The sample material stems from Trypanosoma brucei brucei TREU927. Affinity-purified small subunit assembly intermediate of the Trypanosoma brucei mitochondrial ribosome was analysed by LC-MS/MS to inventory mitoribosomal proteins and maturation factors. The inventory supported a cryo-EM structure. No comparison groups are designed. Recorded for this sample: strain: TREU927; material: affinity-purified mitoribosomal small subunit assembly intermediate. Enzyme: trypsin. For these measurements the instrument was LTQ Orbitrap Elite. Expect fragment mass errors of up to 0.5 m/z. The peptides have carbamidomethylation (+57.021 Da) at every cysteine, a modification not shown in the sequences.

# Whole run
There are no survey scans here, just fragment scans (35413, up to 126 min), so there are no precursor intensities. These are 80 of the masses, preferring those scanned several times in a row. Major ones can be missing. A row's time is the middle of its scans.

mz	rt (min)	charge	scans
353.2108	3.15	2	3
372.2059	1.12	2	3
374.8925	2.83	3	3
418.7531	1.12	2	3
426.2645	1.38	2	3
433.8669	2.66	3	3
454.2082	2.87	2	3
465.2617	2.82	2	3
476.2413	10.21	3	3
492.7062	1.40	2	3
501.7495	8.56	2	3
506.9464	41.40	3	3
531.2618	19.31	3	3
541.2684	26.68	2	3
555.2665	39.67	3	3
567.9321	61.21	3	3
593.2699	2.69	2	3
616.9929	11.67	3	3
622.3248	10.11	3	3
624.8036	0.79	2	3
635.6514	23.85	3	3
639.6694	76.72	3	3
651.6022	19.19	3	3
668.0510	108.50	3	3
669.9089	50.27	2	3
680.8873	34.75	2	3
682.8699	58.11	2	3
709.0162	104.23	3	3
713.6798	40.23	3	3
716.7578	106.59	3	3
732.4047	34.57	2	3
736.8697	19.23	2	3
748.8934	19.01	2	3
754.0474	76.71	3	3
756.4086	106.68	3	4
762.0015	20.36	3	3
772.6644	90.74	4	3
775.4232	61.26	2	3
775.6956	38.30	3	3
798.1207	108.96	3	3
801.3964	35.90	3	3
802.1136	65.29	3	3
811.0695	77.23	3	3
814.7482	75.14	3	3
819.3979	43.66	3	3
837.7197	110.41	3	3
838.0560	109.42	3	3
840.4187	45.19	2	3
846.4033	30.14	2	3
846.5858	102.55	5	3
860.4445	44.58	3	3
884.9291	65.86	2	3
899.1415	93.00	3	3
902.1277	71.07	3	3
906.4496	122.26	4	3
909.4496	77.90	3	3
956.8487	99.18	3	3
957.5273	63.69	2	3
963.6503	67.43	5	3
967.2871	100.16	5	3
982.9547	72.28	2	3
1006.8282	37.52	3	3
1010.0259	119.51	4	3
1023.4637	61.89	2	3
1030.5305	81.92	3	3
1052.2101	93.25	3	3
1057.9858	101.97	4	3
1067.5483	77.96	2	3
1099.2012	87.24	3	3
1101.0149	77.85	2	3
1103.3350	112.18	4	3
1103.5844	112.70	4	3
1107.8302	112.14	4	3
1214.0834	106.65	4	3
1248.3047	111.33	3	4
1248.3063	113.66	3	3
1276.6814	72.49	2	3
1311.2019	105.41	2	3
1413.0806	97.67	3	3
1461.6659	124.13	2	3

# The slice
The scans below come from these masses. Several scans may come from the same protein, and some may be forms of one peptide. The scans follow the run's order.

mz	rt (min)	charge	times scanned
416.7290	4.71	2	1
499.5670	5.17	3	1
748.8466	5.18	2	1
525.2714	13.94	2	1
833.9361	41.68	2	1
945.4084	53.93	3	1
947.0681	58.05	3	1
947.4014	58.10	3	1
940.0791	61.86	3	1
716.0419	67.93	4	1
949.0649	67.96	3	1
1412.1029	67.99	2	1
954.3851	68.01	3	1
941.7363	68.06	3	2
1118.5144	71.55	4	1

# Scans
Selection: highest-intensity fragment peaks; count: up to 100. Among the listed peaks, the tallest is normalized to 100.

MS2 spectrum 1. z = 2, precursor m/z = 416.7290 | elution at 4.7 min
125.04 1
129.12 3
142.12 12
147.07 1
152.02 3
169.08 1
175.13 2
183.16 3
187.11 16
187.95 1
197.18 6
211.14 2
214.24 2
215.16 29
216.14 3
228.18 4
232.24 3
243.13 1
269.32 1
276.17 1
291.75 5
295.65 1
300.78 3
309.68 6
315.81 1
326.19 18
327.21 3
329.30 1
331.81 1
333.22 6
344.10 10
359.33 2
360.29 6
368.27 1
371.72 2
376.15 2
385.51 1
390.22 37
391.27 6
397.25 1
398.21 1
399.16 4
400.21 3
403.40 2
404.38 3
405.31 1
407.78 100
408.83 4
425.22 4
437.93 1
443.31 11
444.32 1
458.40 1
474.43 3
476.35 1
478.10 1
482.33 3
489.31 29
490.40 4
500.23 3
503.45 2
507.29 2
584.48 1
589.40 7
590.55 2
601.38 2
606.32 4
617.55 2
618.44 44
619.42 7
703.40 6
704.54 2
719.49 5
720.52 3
Interpretation: LTEVGTGR (99%)
From: Translation elongation factor KOW-like domain-containing protein (Tb03.30P12.340, Q57ZD8)
Fragment annotation: 407.78 [precursor-H2O^2], 618.44 [y6], 390.22 [y4], 489.31 [y5], 215.16 [b2], 326.19 [b3-H2O], 187.11 [a2], 443.31 [b4], 344.10 [b3], 619.42 [y6 iso1], 333.22 [y3], 309.68 [y6^2], 197.18 [b2-H2O], 391.27 [y4 iso1], 360.29 [y7^2], 719.49 [y7], 425.22 [b4-H2O], 490.40 [y5 iso1], 482.33 [b5-H2O], 500.23 [b5], 720.52 [y7 iso1], 232.24 [y2], 444.32 [b4 iso1]

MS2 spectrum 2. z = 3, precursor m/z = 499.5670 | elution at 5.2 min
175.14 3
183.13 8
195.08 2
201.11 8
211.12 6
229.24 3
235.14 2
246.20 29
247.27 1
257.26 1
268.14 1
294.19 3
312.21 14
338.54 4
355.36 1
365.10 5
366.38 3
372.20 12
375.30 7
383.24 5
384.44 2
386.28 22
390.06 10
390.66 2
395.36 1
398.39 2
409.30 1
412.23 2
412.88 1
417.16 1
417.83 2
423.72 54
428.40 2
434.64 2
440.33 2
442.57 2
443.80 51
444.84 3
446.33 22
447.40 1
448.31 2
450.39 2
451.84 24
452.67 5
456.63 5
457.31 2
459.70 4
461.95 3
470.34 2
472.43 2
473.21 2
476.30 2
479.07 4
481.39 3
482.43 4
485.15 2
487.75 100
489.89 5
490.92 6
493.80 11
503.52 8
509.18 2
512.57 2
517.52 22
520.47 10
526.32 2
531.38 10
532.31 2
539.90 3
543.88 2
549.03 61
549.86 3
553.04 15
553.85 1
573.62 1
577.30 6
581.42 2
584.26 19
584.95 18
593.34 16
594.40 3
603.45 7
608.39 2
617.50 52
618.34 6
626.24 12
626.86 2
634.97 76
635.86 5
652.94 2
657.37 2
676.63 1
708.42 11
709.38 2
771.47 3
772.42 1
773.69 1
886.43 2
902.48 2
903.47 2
Interpretation: EVTAGHGHDFAEAR (99%)
From: Translation elongation factor KOW-like domain-containing protein (Tb03.30P12.340, Q57ZD8)
Fragment annotation: 634.97 [y12^2], 549.03 [y10^2], 617.50 [b12-H2O^2], 443.80 [b9-H2O^2], 246.20 [y2], 451.84 [y8^2], 446.33 [y4], 517.52 [b10-H2O^2], 386.28 [b8-H2O^2], 584.26 [y11^2], 593.34 [y5], 553.04 [b11-H2O^2], 312.21 [b3-H2O], 708.42 [y6], 493.80 [precursor-H2O^3], 390.06 [y11^3], 520.47 [y9^2], 375.30 [y3], 211.12 [b2-H2O], 577.30 [b6-H2O], 383.24 [b4-H2O], 594.40 [y5 iso1], 175.14 [y1], 709.38 [y6 iso1], 526.32 [b10^2], 384.44 [b4-H2O iso1], 447.40 [y4 iso1]

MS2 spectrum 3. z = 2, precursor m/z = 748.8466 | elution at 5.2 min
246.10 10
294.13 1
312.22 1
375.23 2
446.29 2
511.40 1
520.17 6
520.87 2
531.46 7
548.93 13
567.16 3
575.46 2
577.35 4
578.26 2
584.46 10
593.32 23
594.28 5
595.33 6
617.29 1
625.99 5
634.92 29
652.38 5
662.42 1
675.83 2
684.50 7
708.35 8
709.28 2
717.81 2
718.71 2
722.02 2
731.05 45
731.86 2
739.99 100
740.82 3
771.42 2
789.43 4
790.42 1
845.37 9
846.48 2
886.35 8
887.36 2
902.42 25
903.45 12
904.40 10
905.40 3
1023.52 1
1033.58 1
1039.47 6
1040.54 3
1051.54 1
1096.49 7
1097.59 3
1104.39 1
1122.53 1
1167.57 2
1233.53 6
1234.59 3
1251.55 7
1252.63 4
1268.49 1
Same neutral mass as scan 2, in a different charge state and at about the same time. The peaks in common include scan 2's y3, y4, y5, y6, y9^2, y10^2, y11^2 and y12^2.
Interpretation: EVTAGHGHDFAEAR (99%)
From: Translation elongation factor KOW-like domain-containing protein (Tb03.30P12.340, Q57ZD8)
Fragment annotation: 739.99 [precursor-H2O^2], 634.92 [y12^2], 902.42 [y8], 593.32 [y5], 548.93 [y10^2], 903.45 [y8 iso1], 584.46 [y11^2], 904.40 [b9], 246.10 [y2], 845.37 [y7], 708.35 [y6], 886.35 [b9-H2O], 1096.49 [y10], 684.50 [y13^2], 595.33 [b6], 1233.53 [b12-H2O], 520.17 [y9^2], 1039.47 [y9], 594.28 [y5 iso1], 652.38 [b7], 577.35 [b6-H2O], 789.43 [b8], 905.40 [b9 iso1], 1097.59 [y10 iso1], 1234.59 [b12-H2O iso1], 1040.54 [y9 iso1], 887.36 [b9-H2O iso1], 846.48 [y7 iso1], 1167.57 [y11], 709.28 [y6 iso1], 446.29 [y4], 375.23 [y3], 578.26 [b6-H2O iso1], 1122.53 [b11], 790.42 [b8 iso1]

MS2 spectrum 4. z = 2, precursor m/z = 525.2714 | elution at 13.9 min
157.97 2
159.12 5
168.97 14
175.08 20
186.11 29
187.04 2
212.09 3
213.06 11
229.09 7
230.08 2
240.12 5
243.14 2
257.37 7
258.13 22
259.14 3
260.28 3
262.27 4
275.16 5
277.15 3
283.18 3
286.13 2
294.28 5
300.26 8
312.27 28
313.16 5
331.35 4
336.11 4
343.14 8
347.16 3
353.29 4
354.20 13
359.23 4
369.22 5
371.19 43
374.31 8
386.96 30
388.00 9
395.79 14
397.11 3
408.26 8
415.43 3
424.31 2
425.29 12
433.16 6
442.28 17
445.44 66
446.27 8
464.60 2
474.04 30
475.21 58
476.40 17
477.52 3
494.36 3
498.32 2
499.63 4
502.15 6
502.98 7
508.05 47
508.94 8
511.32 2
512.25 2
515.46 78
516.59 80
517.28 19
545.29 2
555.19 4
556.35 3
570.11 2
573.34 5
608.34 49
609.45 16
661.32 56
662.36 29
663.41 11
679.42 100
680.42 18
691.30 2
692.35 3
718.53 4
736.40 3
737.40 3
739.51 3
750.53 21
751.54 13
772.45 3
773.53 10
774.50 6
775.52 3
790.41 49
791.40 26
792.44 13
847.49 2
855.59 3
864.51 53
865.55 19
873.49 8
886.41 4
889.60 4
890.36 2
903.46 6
Interpretation: GQNAASFNIK (99%)
From: Translation elongation factor KOW-like domain-containing protein (Tb03.30P12.340, Q57ZD8)
Fragment annotation: 679.42 [y6], 516.59 [precursor-H2O^2], 864.51 [y8], 608.34 [y5], 790.41 [b8], 371.19 [b4], 186.11 [b2], 791.40 [b8 iso1], 750.53 [y7], 865.55 [y8 iso1], 680.42 [y6 iso1], 442.28 [b5], 609.45 [y5 iso1], 354.20 [b4-NH3], 751.54 [y7 iso1], 425.29 [b5-NH3], 300.26 [b3], 374.31 [y3], 903.46 [b9], 353.29 [b4-H2O], 886.41 [b9-NH3], 283.18 [b3-NH3], 260.28 [y2], 772.45 [b8-H2O], 511.32 [b6-H2O], 847.49 [y8-NH3]

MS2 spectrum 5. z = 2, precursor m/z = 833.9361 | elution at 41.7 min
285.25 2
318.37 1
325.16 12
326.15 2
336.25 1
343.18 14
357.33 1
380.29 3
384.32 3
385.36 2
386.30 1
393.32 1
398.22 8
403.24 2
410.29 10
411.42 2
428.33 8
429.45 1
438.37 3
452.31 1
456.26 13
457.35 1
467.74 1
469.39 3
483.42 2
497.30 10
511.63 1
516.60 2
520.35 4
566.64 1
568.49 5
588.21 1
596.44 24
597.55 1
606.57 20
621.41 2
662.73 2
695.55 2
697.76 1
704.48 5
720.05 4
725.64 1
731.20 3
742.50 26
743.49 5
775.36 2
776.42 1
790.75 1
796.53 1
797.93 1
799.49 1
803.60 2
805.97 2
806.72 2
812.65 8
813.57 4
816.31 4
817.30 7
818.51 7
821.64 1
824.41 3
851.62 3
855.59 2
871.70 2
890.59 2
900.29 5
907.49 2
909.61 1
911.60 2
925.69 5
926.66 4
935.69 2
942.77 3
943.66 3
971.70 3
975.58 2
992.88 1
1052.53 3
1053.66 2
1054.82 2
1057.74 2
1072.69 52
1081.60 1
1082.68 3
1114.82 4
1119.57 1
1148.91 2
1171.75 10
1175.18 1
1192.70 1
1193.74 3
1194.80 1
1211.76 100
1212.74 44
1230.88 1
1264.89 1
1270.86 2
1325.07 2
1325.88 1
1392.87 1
Interpretation: EVNIPGDSLPELQQK (99%)
From: Translation elongation factor KOW-like domain-containing protein (Tb03.30P12.340, Q57ZD8)
Fragment annotation: 1211.76 [y11], 1212.74 [y11 iso1], 742.50 [y6], 606.57 [y11^2], 343.18 [b3], 456.26 [b4], 325.16 [b3-H2O], 428.33 [a4 or y7^2], 812.65 [b8], 743.49 [y6 iso1], 720.05 [y13^2], 813.57 [b8 iso1], 1114.82 [y10], 438.37 [b4-H2O], 942.77 [y8], 1193.74 [y11-H2O], 516.60 [y4], 855.59 [y7], 403.24 [y3], 457.35 [b4 iso1], 1194.80 [y11-H2O iso1]

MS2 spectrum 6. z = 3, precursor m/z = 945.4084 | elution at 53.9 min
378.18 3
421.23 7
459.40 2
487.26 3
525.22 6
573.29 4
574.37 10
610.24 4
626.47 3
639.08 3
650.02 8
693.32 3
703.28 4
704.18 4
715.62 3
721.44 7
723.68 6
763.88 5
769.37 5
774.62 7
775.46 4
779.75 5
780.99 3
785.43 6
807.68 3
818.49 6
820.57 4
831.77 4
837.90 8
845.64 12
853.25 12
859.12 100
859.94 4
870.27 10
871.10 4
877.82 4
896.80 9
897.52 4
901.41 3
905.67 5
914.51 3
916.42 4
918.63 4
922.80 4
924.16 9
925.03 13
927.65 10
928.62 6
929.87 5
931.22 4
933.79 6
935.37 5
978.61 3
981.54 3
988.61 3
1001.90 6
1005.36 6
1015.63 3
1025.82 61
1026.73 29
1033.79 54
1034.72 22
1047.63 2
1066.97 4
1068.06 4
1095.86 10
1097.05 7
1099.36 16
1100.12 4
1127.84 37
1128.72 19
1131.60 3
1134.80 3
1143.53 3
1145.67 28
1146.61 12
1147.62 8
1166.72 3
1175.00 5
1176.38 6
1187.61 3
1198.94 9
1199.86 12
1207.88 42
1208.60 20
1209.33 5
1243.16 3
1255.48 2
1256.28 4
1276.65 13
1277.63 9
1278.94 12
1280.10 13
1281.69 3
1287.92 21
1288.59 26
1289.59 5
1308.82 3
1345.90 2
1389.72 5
Interpretation: FLCCGM(+15.99)PVDVLHIMPDDDESPNEK (99%)
From: Translation elongation factor KOW-like domain-containing protein (Tb03.30P12.340, Q57ZD8)
Fragment annotation: 859.12 [y22^3], 1025.82 [y18^2], 1207.88 [y21^2], 1127.84 [y20^2], 1145.67 [y10], 1287.92 [y22^2], 1099.36 [y19^2], 1276.65 [y11], 1280.10 [b22^2], 1146.61 [y10 iso1], 845.64 [b14^2], 870.27 [y15^2], 574.37 [y5], 927.65 [y16^2], 896.80 [y23^3], 1277.63 [y11 iso1], 421.23 [b3], 818.49 [y7], 785.43 [b6], 1389.72 [y12], 820.57 [y14^2], 487.26 [y4], 1308.82 [b11], 981.54 [b8]

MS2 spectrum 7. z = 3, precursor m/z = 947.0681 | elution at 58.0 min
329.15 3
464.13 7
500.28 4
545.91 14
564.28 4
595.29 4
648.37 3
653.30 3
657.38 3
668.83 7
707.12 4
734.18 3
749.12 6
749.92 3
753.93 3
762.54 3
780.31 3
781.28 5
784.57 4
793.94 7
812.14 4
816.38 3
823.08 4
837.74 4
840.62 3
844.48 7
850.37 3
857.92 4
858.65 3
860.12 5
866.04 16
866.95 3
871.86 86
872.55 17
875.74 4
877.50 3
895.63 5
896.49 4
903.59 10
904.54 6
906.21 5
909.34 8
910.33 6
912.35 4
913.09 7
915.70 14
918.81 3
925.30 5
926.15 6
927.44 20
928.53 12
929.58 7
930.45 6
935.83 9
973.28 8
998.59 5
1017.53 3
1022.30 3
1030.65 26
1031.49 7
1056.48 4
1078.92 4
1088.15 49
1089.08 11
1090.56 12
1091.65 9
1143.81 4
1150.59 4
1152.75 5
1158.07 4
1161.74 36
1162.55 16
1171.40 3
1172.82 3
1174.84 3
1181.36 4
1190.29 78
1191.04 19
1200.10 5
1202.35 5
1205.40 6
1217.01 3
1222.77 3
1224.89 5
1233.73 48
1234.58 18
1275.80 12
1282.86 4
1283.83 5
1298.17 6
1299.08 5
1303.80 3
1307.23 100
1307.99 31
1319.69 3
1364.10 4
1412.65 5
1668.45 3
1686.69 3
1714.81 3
Interpretation: LLFSGFDDDDM(+15.99)ACFVYPEHSSDAGK (99%)
From: Translation elongation factor KOW-like domain-containing protein (Tb03.30P12.340, Q57ZD8)
Fragment annotation: 1307.23 [y23^2], 871.86 [y23^3], 1190.29 [y21^2], 1088.15 [y19^2], 1233.73 [y22^2], 1161.74 [y20^2], 1030.65 [y18^2], 927.44 [y9], 915.70 [y16^2], 545.91 [y10^2], 1090.56 [y10], 928.53 [y9 iso1], 903.59 [y24-H2O^3], 1091.65 [y10 iso1], 668.83 [y12^2], 857.92 [y15^2], 500.28 [b5-H2O], 564.28 [y6], 784.57 [y14^2], 877.50 [b8-H2O], 780.31 [b7], 1714.81 [y15]

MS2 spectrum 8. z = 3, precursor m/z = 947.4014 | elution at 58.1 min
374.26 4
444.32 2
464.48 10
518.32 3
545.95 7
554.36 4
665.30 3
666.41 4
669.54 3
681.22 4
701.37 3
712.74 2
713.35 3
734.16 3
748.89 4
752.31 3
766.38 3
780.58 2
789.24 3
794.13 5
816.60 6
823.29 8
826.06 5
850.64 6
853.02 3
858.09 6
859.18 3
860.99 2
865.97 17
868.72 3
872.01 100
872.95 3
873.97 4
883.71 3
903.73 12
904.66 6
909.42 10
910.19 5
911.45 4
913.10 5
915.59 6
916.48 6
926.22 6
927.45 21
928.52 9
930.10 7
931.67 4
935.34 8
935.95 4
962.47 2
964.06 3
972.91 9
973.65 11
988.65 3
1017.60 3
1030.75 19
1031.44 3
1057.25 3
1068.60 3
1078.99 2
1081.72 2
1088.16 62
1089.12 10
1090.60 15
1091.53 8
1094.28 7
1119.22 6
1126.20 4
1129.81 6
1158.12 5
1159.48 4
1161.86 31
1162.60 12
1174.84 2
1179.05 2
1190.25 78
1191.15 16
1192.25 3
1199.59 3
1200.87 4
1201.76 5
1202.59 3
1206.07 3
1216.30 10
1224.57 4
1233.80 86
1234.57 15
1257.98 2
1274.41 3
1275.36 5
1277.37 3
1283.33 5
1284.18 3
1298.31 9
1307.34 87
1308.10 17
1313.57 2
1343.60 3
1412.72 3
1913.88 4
Interpretation: LLFSGFDDDDM(+15.99)ACFVYPEHSSDAGK selected as M+1 (99%)
From: Translation elongation factor KOW-like domain-containing protein (Tb03.30P12.340, Q57ZD8)
Fragment annotation: 872.01 [y23^3], 1307.34 [y23^2], 1233.80 [y22^2], 1190.25 [y21^2], 1088.16 [y19^2], 1161.86 [y20^2], 927.45 [y9], 1030.75 [y18^2], 1090.60 [y10], 903.73 [y24-H2O^3 or y24-NH3^3], 909.42 [y9-H2O or y24^3], 464.48 [y9^2], 1298.31 [y23-H2O^2 or y23-NH3^2], 928.52 [y9 iso1], 972.91 [y17^2], 1091.53 [y10 iso1], 858.09 [y15^2], 915.59 [y16^2], 374.26 [b3], 748.89 [y13^2], 665.30 [b6], 701.37 [y7], 518.32 [b5], 1343.60 [b12], 780.58 [b7]

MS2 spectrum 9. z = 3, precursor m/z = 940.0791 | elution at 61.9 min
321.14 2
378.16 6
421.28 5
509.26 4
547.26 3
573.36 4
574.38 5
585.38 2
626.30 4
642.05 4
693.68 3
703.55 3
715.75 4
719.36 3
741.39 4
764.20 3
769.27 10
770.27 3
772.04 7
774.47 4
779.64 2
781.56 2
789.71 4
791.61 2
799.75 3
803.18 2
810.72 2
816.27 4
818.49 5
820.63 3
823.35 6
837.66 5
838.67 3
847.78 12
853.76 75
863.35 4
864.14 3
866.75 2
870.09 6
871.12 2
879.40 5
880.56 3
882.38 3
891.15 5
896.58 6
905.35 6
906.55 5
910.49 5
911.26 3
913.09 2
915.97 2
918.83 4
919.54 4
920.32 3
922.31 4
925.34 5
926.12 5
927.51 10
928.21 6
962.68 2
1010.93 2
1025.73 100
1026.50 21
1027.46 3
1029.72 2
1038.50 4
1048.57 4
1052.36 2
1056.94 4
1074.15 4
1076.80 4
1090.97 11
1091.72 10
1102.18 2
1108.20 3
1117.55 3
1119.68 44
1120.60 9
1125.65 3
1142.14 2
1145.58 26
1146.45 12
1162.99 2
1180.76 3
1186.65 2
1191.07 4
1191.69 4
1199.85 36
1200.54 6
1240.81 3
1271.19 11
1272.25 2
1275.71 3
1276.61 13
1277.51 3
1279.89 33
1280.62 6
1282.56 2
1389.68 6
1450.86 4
Relative to scan 6, the neutral mass is about 15.99 Da lighter. Recurring here: scan 6's b3, y5, y7, y10, y11, y12, y16^2 and y18^2. Shifted by that mass, divided by the ion's charge: scan 6's b6 to 769.27, y19^2 to 1090.97, y20^2 to 1119.68, y21^2 to 1199.85, y22^2 to 1279.89.
Interpretation: FLCCGMPVDVLHIMPDDDESPNEK (99%)
From: Translation elongation factor KOW-like domain-containing protein (Tb03.30P12.340, Q57ZD8)
Fragment annotation: 1025.73 [y18^2], 853.76 [y22^3], 1119.68 [y20^2], 1199.85 [y21^2], 1279.89 [y22^2], 1145.58 [y10], 1276.61 [y11], 847.78 [y22-H2O^3 or y22-NH3^3], 1146.45 [y10 iso1], 1090.97 [y19^2], 927.51 [y16^2], 769.27 [b6], 1389.68 [y12], 421.28 [b3], 818.49 [y7], 574.38 [y5], 1048.57 [y9], 770.27 [b6 iso1], 1277.51 [y11 iso1], 703.55 [y6]

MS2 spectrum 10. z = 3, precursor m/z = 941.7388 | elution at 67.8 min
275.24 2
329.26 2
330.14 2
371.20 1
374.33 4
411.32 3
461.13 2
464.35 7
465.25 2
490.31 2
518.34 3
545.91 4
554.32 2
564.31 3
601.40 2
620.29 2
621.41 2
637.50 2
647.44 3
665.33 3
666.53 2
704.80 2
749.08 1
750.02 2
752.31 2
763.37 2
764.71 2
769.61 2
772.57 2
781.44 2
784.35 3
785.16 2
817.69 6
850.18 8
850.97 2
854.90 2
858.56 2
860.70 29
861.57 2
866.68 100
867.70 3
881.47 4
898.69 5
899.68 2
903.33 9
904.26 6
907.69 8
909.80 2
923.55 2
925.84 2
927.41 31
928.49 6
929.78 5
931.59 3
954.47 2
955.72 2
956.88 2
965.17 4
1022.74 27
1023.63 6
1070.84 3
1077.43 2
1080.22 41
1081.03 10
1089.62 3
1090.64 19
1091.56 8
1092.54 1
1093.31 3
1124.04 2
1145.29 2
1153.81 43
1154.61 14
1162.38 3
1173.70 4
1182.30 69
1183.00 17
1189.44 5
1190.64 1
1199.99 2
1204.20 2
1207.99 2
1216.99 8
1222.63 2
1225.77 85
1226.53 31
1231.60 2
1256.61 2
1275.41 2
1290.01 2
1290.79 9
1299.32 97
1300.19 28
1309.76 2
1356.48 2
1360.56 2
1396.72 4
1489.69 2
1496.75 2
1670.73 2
Compared with scan 7, this peptide measures about 15.99 Da lighter. Shared peaks include that scan's y6, y9, y10, y10^2 and y14^2. Moved by the same mass, divided by the ion's charge: scan 7's y15^2 to 850.18, y16^2 to 907.69, y18^2 to 1022.74, y19^2 to 1080.22, y20^2 to 1153.81.
Interpretation: LLFSGFDDDDMACFVYPEHSSDAGK (99%)
From: Translation elongation factor KOW-like domain-containing protein (Tb03.30P12.340, Q57ZD8)
Fragment annotation: 866.68 [y23^3], 1299.32 [y23^2], 1225.77 [y22^2], 1182.30 [y21^2], 1153.81 [y20^2], 1080.22 [y19^2], 927.41 [y9], 860.70 [y23-H2O^3 or y23-NH3^3], 1022.74 [y18^2], 1090.64 [y10], 850.18 [y15^2], 907.69 [y16^2], 1091.56 [y10 iso1], 464.35 [y9^2], 928.49 [y9 iso1], 1189.44 [y11], 965.17 [y17^2], 545.91 [y10^2], 374.33 [b3], 665.33 [b6], 518.34 [b5], 784.35 [y14^2], 647.44 [b6-H2O], 564.31 [y6], 275.24 [y3], 461.13 [b4], 666.53 [b6 iso1], 1190.64 [y11 iso1]

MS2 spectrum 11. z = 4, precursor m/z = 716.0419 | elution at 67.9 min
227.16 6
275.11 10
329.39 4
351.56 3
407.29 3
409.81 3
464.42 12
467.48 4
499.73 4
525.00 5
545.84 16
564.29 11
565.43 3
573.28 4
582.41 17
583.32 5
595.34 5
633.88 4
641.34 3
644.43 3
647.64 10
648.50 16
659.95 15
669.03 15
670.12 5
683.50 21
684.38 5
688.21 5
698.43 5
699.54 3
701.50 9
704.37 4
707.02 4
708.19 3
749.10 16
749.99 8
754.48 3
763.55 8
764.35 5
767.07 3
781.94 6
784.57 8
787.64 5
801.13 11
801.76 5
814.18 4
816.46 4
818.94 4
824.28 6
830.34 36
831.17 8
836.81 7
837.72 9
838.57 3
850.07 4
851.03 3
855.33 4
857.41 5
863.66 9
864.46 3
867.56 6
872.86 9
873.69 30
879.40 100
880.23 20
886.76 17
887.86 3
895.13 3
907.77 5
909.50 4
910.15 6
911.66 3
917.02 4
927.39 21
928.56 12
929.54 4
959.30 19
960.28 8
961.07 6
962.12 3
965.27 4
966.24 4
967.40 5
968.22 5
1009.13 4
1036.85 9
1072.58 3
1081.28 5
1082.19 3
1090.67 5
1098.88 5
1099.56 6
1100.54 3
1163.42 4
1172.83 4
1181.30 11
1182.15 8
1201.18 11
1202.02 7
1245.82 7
Compared with scan 10, the neutral mass is about 37.94 Da heavier. Shared peaks include scan 10's y3, y6, y9, y9^2 and y10^2. Moved by the same mass, divided by the ion's charge: that scan's y19^2 to 1098.88, y21^2 to 1201.18, y23^3 to 879.40.
Interpretation: LLFSGFDDDDMACFVYPEHSSDAGK and a potassium ion in place of a proton (+37.956 Da), position not fixed by the fragments (90%)
From: Translation elongation factor KOW-like domain-containing protein (Tb03.30P12.340, Q57ZD8)
Fragment annotation: 879.40 [y23^3], 830.34 [y8], 927.39 [y9], 683.50 [b12^2], 959.30 [b16-H2O^2 or b16-NH3^2], 886.76 [b15^2], 582.41 [b10^2], 749.10 [y13^2], 545.84 [y10^2], 669.03 [y12^2], 659.95 [y12-H2O^2], 464.42 [y9^2], 928.56 [y9 iso1], 564.29 [y6], 1201.18 [y21^2], 801.13 [y21^3], 275.11 [y3], 831.17 [y8 iso1], 836.81 [b14^2], 227.16 [b2], 1098.88 [y19^2], 1163.42 [b10], 565.43 [y6 iso1]

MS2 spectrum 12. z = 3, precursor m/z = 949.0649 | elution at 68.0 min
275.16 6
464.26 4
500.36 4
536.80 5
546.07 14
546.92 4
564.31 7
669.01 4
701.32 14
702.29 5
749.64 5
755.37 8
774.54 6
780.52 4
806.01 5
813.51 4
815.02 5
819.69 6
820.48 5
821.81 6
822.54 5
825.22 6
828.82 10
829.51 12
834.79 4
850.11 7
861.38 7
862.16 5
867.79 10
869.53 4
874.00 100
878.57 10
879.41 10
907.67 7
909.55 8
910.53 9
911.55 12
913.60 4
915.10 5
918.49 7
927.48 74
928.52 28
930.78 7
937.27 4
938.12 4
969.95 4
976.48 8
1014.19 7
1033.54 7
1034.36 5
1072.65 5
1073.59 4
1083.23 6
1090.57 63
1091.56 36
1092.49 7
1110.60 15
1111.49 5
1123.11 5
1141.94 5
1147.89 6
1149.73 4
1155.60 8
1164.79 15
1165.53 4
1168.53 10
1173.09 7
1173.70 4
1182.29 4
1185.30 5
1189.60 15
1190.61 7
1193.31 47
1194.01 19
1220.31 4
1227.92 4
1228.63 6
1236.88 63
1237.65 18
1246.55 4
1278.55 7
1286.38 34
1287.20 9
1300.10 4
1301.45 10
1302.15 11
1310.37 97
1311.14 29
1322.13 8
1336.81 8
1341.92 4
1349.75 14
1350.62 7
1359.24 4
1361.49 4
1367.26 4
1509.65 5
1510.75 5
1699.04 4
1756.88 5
Against scan 10, this peptide measures about 21.98 Da heavier. Recurring here: scan 10's y6, y9, y9^2, y10, y10^2, y11, y15^2 and y16^2. Moved by the same mass, divided by the ion's charge: that scan's y18^2 to 1033.54, y20^2 to 1164.79, y21^2 to 1193.31, y22^2 to 1236.88, y23^2 to 1310.37.
Interpretation: LLFSGFDDDDMACFVYPEHSSDAGK plus a sodium ion in place of a proton (+21.982 Da), site not determined (90%)
From: Translation elongation factor KOW-like domain-containing protein (Tb03.30P12.340, Q57ZD8)
Fragment annotation: 874.00 [y23^3], 1310.37 [y23^2], 927.48 [y9], 1090.57 [y10], 1236.88 [y22^2], 1193.31 [y21^2], 1091.56 [y10 iso1], 1286.38 [b22^2], 928.52 [y9 iso1], 1189.60 [y11], 1164.79 [y20^2], 1349.75 [b12 or b24^2], 546.07 [y10^2], 701.32 [y7], 911.55 [y24^3], 878.57 [b15^2], 828.82 [b14^2], 910.53 [y9-NH3], 1155.60 [y20-H2O^2], 909.55 [y9-H2O], 755.37 [b13^2], 1336.81 [y12], 564.31 [y6], 1278.55 [b11], 850.11 [y15^2], 1190.61 [y11 iso1], 907.67 [y16^2], 1033.54 [y18^2], 275.16 [y3], 1228.63 [b21^2], 1509.65 [b13], 702.29 [y7 iso1], 1510.75 [b13 iso1], 464.26 [y9^2], 669.01 [y12^2], 780.52 [b7], 500.36 [b5-H2O]

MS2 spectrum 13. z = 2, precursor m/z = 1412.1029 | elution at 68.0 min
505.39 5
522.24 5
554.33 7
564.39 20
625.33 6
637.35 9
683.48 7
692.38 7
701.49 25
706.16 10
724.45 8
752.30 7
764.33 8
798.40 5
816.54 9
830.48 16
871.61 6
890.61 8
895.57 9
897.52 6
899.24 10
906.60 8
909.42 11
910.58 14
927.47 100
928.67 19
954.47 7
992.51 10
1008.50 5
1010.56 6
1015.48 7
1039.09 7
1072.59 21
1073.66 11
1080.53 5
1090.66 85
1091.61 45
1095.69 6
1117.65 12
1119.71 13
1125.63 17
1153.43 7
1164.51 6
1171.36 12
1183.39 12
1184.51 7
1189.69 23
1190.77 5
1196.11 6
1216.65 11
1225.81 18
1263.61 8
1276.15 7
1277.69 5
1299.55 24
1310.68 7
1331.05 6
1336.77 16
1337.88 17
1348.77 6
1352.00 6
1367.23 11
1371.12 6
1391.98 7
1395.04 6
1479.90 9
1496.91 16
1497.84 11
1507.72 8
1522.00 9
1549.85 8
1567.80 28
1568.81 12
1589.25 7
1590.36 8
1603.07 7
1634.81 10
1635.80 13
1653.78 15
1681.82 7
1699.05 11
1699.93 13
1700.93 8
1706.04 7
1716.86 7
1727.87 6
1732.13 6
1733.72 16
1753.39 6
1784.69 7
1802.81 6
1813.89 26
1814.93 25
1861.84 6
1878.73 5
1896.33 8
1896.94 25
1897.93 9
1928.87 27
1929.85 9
Same neutral mass as scan 10, in a different charge state and at about the same time. The peaks in common include scan 10's y6, y9, y10, y11 and y22^2.
Interpretation: LLFSGFDDDDMACFVYPEHSSDAGK (99%)
From: Translation elongation factor KOW-like domain-containing protein (Tb03.30P12.340, Q57ZD8)
Fragment annotation: 927.47 [y9], 1090.66 [y10], 1091.61 [y10 iso1], 1567.80 [y14], 1928.87 [y17], 1813.89 [y16], 1896.94 [b16], 1814.93 [y16 iso1], 701.49 [y7], 1189.69 [y11], 1072.59 [y10-H2O], 564.39 [y6], 1225.81 [y22^2], 1125.63 [b10], 1733.72 [b15], 830.48 [y8], 1336.77 [y12], 1496.91 [y13], 910.58 [y9-NH3], 1568.81 [y14 iso1], 1216.65 [y22-H2O^2], 1497.84 [y13 iso1], 1073.66 [y10-H2O iso1], 992.51 [b9-H2O], 1634.81 [b14], 1897.93 [b16 iso1], 895.57 [b8], 1929.85 [y17 iso1], 1549.85 [y14-H2O], 1681.82 [y15-NH3], 1716.86 [b15-NH3], 683.48 [y7-H2O], 1010.56 [b9], 1190.77 [y11 iso1]

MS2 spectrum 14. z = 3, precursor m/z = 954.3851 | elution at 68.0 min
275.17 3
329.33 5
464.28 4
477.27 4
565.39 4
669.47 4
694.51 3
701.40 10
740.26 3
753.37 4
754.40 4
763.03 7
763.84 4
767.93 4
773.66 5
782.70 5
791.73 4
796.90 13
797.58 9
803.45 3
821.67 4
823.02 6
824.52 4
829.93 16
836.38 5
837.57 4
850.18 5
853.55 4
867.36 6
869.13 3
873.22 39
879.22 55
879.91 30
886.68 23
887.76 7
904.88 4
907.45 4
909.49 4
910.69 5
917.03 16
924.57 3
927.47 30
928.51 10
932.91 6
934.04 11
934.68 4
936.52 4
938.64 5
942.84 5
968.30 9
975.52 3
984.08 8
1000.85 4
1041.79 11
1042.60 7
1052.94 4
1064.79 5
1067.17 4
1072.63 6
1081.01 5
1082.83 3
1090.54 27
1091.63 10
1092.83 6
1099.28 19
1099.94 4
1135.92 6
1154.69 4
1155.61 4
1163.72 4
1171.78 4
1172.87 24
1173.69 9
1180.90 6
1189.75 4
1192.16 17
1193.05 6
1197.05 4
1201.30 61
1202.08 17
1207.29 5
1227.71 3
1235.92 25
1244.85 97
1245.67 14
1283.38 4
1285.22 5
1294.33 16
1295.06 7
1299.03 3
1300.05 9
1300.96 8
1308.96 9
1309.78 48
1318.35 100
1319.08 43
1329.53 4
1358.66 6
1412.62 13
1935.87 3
Against scan 10, the neutral mass is about 37.94 Da heavier. The peaks in common include that scan's y3, y9, y9^2, y10 and y16^2. Moved by the same mass, divided by the ion's charge: that scan's y18^2 to 1041.79, y19^2 to 1099.28, y20^2 to 1172.87, y21^2 to 1201.30, y22^2 to 1244.85.
Interpretation: LLFSGFDDDDMACFVYPEHSSDAGK plus a calcium ion in place of two protons (+37.947 Da), site not determined (90%)
From: Translation elongation factor KOW-like domain-containing protein (Tb03.30P12.340, Q57ZD8)
Fragment annotation: 1318.35 [y23^2], 1244.85 [y22^2], 1201.30 [y21^2], 879.22 [y23^3], 873.22 [y23-H2O^3], 927.47 [y9], 1090.54 [y10], 1172.87 [y20^2], 886.68 [b15^2], 1099.28 [y19^2], 917.03 [y24^3], 1294.33 [b11 or b22^2], 829.93 [y22^3], 1041.79 [y18^2], 1091.63 [y10 iso1], 701.40 [y7], 928.51 [y9 iso1], 968.30 [b16^2], 1308.96 [y23-H2O^2], 1081.01 [b18^2], 1329.53 [b23^2], 464.28 [y9^2], 477.27 [y5], 907.45 [y16^2], 275.17 [y3]

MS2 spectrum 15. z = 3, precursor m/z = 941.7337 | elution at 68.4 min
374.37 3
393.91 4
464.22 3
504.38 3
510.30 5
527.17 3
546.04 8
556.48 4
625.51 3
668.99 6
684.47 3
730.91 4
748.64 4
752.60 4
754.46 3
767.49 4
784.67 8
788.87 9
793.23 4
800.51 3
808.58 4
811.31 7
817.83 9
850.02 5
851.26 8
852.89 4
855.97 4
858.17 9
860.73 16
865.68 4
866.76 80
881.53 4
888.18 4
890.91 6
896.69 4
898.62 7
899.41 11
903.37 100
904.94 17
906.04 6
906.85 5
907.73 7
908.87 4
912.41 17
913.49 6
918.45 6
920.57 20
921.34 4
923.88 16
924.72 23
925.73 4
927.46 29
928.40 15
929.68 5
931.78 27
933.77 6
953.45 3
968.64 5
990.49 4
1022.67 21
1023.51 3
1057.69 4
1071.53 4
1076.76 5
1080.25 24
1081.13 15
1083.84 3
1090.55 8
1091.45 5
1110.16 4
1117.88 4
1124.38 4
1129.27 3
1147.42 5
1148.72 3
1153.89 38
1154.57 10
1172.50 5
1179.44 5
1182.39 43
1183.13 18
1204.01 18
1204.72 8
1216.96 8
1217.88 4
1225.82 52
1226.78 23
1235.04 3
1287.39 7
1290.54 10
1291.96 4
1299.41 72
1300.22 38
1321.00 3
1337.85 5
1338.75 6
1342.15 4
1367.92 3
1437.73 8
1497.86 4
The same neutral mass as scan 13, at another charge and at about the same time. The peaks in common include scan 13's y9, y10 and y22^2.
Interpretation: LLFSGFDDDDMACFVYPEHSSDAGK (99%)
From: Translation elongation factor KOW-like domain-containing protein (Tb03.30P12.340, Q57ZD8)
Fragment annotation: 866.76 [y23^3], 1299.41 [y23^2], 1225.82 [y22^2], 1182.39 [y21^2], 1153.89 [y20^2], 927.46 [y9], 1080.25 [y19^2], 1022.67 [y18^2], 928.40 [y9 iso1], 817.83 [b14^2], 1090.55 [y10], 668.99 [y12^2], 1091.45 [y10 iso1], 850.02 [y15^2], 374.37 [b3]

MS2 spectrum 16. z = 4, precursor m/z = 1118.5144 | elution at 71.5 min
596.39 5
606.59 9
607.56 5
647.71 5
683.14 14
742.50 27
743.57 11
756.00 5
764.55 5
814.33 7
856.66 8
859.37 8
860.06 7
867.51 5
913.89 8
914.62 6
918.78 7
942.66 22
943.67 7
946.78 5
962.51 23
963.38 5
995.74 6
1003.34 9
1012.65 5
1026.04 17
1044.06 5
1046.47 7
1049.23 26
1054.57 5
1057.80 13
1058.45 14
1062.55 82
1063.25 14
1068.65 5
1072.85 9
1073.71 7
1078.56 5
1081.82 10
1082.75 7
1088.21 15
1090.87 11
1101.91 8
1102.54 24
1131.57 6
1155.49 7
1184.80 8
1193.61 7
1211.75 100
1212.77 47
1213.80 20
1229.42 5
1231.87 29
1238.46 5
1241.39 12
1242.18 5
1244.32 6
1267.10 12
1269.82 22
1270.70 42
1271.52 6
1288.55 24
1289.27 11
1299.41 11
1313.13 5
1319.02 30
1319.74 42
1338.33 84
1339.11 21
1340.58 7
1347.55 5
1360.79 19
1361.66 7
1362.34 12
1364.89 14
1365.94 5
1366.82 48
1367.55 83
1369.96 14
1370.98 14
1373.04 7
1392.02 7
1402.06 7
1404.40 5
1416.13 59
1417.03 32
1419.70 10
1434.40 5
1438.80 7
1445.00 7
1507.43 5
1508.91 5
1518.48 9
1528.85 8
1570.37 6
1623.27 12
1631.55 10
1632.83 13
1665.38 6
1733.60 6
Relative to scan 10, the neutral mass is about 1647.83 Da heavier. Moved by the same mass, divided by the ion's charge: that scan's y9^2 to 1288.55 (y24^2 here), y10^2 to 1369.96 (y25^2 here), y23^3 to 1416.13 (y38^3 here).
Interpretation: LLFSGFDDDDMACFVYPEHSSDAGKEVNIPGDSLPELQQK (90%)
From: Translation elongation factor KOW-like domain-containing protein (Tb03.30P12.340, Q57ZD8)
Fragment annotation: 1211.75 [y11], 1416.13 [y38^3], 1366.82 [y37^3], 1212.77 [y11 iso1], 1319.74 [b36^3], 1319.02 [y35^3], 742.50 [y6], 1049.23 [y28^3], 1288.55 [y24^2], 942.66 [y8], 1269.82 [y34^3], 1360.79 [y25-H2O^2 or y37-H2O^3], 1369.96 [y25^2], 1063.25 [y20^2], 1057.80 [y9], 743.57 [y6 iso1], 1419.70 [y26^2], 1072.85 [y29^3], 606.59 [y11^2], 859.37 [y24^3], 943.67 [y8 iso1], 1438.80 [y13]

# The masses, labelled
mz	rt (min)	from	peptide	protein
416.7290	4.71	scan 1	LTEVGTGR	Tb03.30P12.340
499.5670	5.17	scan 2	EVTAGHGHDFAEAR	Tb03.30P12.340
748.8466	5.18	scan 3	EVTAGHGHDFAEAR	Tb03.30P12.340
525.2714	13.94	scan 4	GQNAASFNIK	Tb03.30P12.340
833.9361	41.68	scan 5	EVNIPGDSLPELQQK	Tb03.30P12.340
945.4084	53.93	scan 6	FLCCGM(+15.99)PVDVLHIMPDDDESPNEK	Tb03.30P12.340
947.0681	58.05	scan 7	LLFSGFDDDDM(+15.99)ACFVYPEHSSDAGK	Tb03.30P12.340
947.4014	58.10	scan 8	LLFSGFDDDDM(+15.99)ACFVYPEHSSDAGK selected as M+1	Tb03.30P12.340
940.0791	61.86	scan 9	FLCCGMPVDVLHIMPDDDESPNEK	Tb03.30P12.340
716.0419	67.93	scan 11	LLFSGFDDDDMACFVYPEHSSDAGK plus a potassium ion in place of a proton (+37.956 Da), site not determined	Tb03.30P12.340
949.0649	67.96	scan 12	LLFSGFDDDDMACFVYPEHSSDAGK and a sodium ion in place of a proton (+21.982 Da), position not fixed by the fragments	Tb03.30P12.340
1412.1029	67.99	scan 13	LLFSGFDDDDMACFVYPEHSSDAGK	Tb03.30P12.340
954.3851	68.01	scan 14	LLFSGFDDDDMACFVYPEHSSDAGK, carrying a calcium ion in place of two protons (+37.947 Da) at an undetermined site	Tb03.30P12.340
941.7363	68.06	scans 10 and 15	LLFSGFDDDDMACFVYPEHSSDAGK	Tb03.30P12.340
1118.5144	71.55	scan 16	LLFSGFDDDDMACFVYPEHSSDAGKEVNIPGDSLPELQQK	Tb03.30P12.340

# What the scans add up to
- Scans 1, 2, 3, 4, 5, 6, 7, 8, 9, 10, 11, 12, 13, 14, 15 and 16: 7 peptides of Translation elongation factor KOW-like domain-containing protein (Tb03.30P12.340, Q57ZD8). These scans cover residues 63-80, 83-96 and 102-165 of its 231 residues.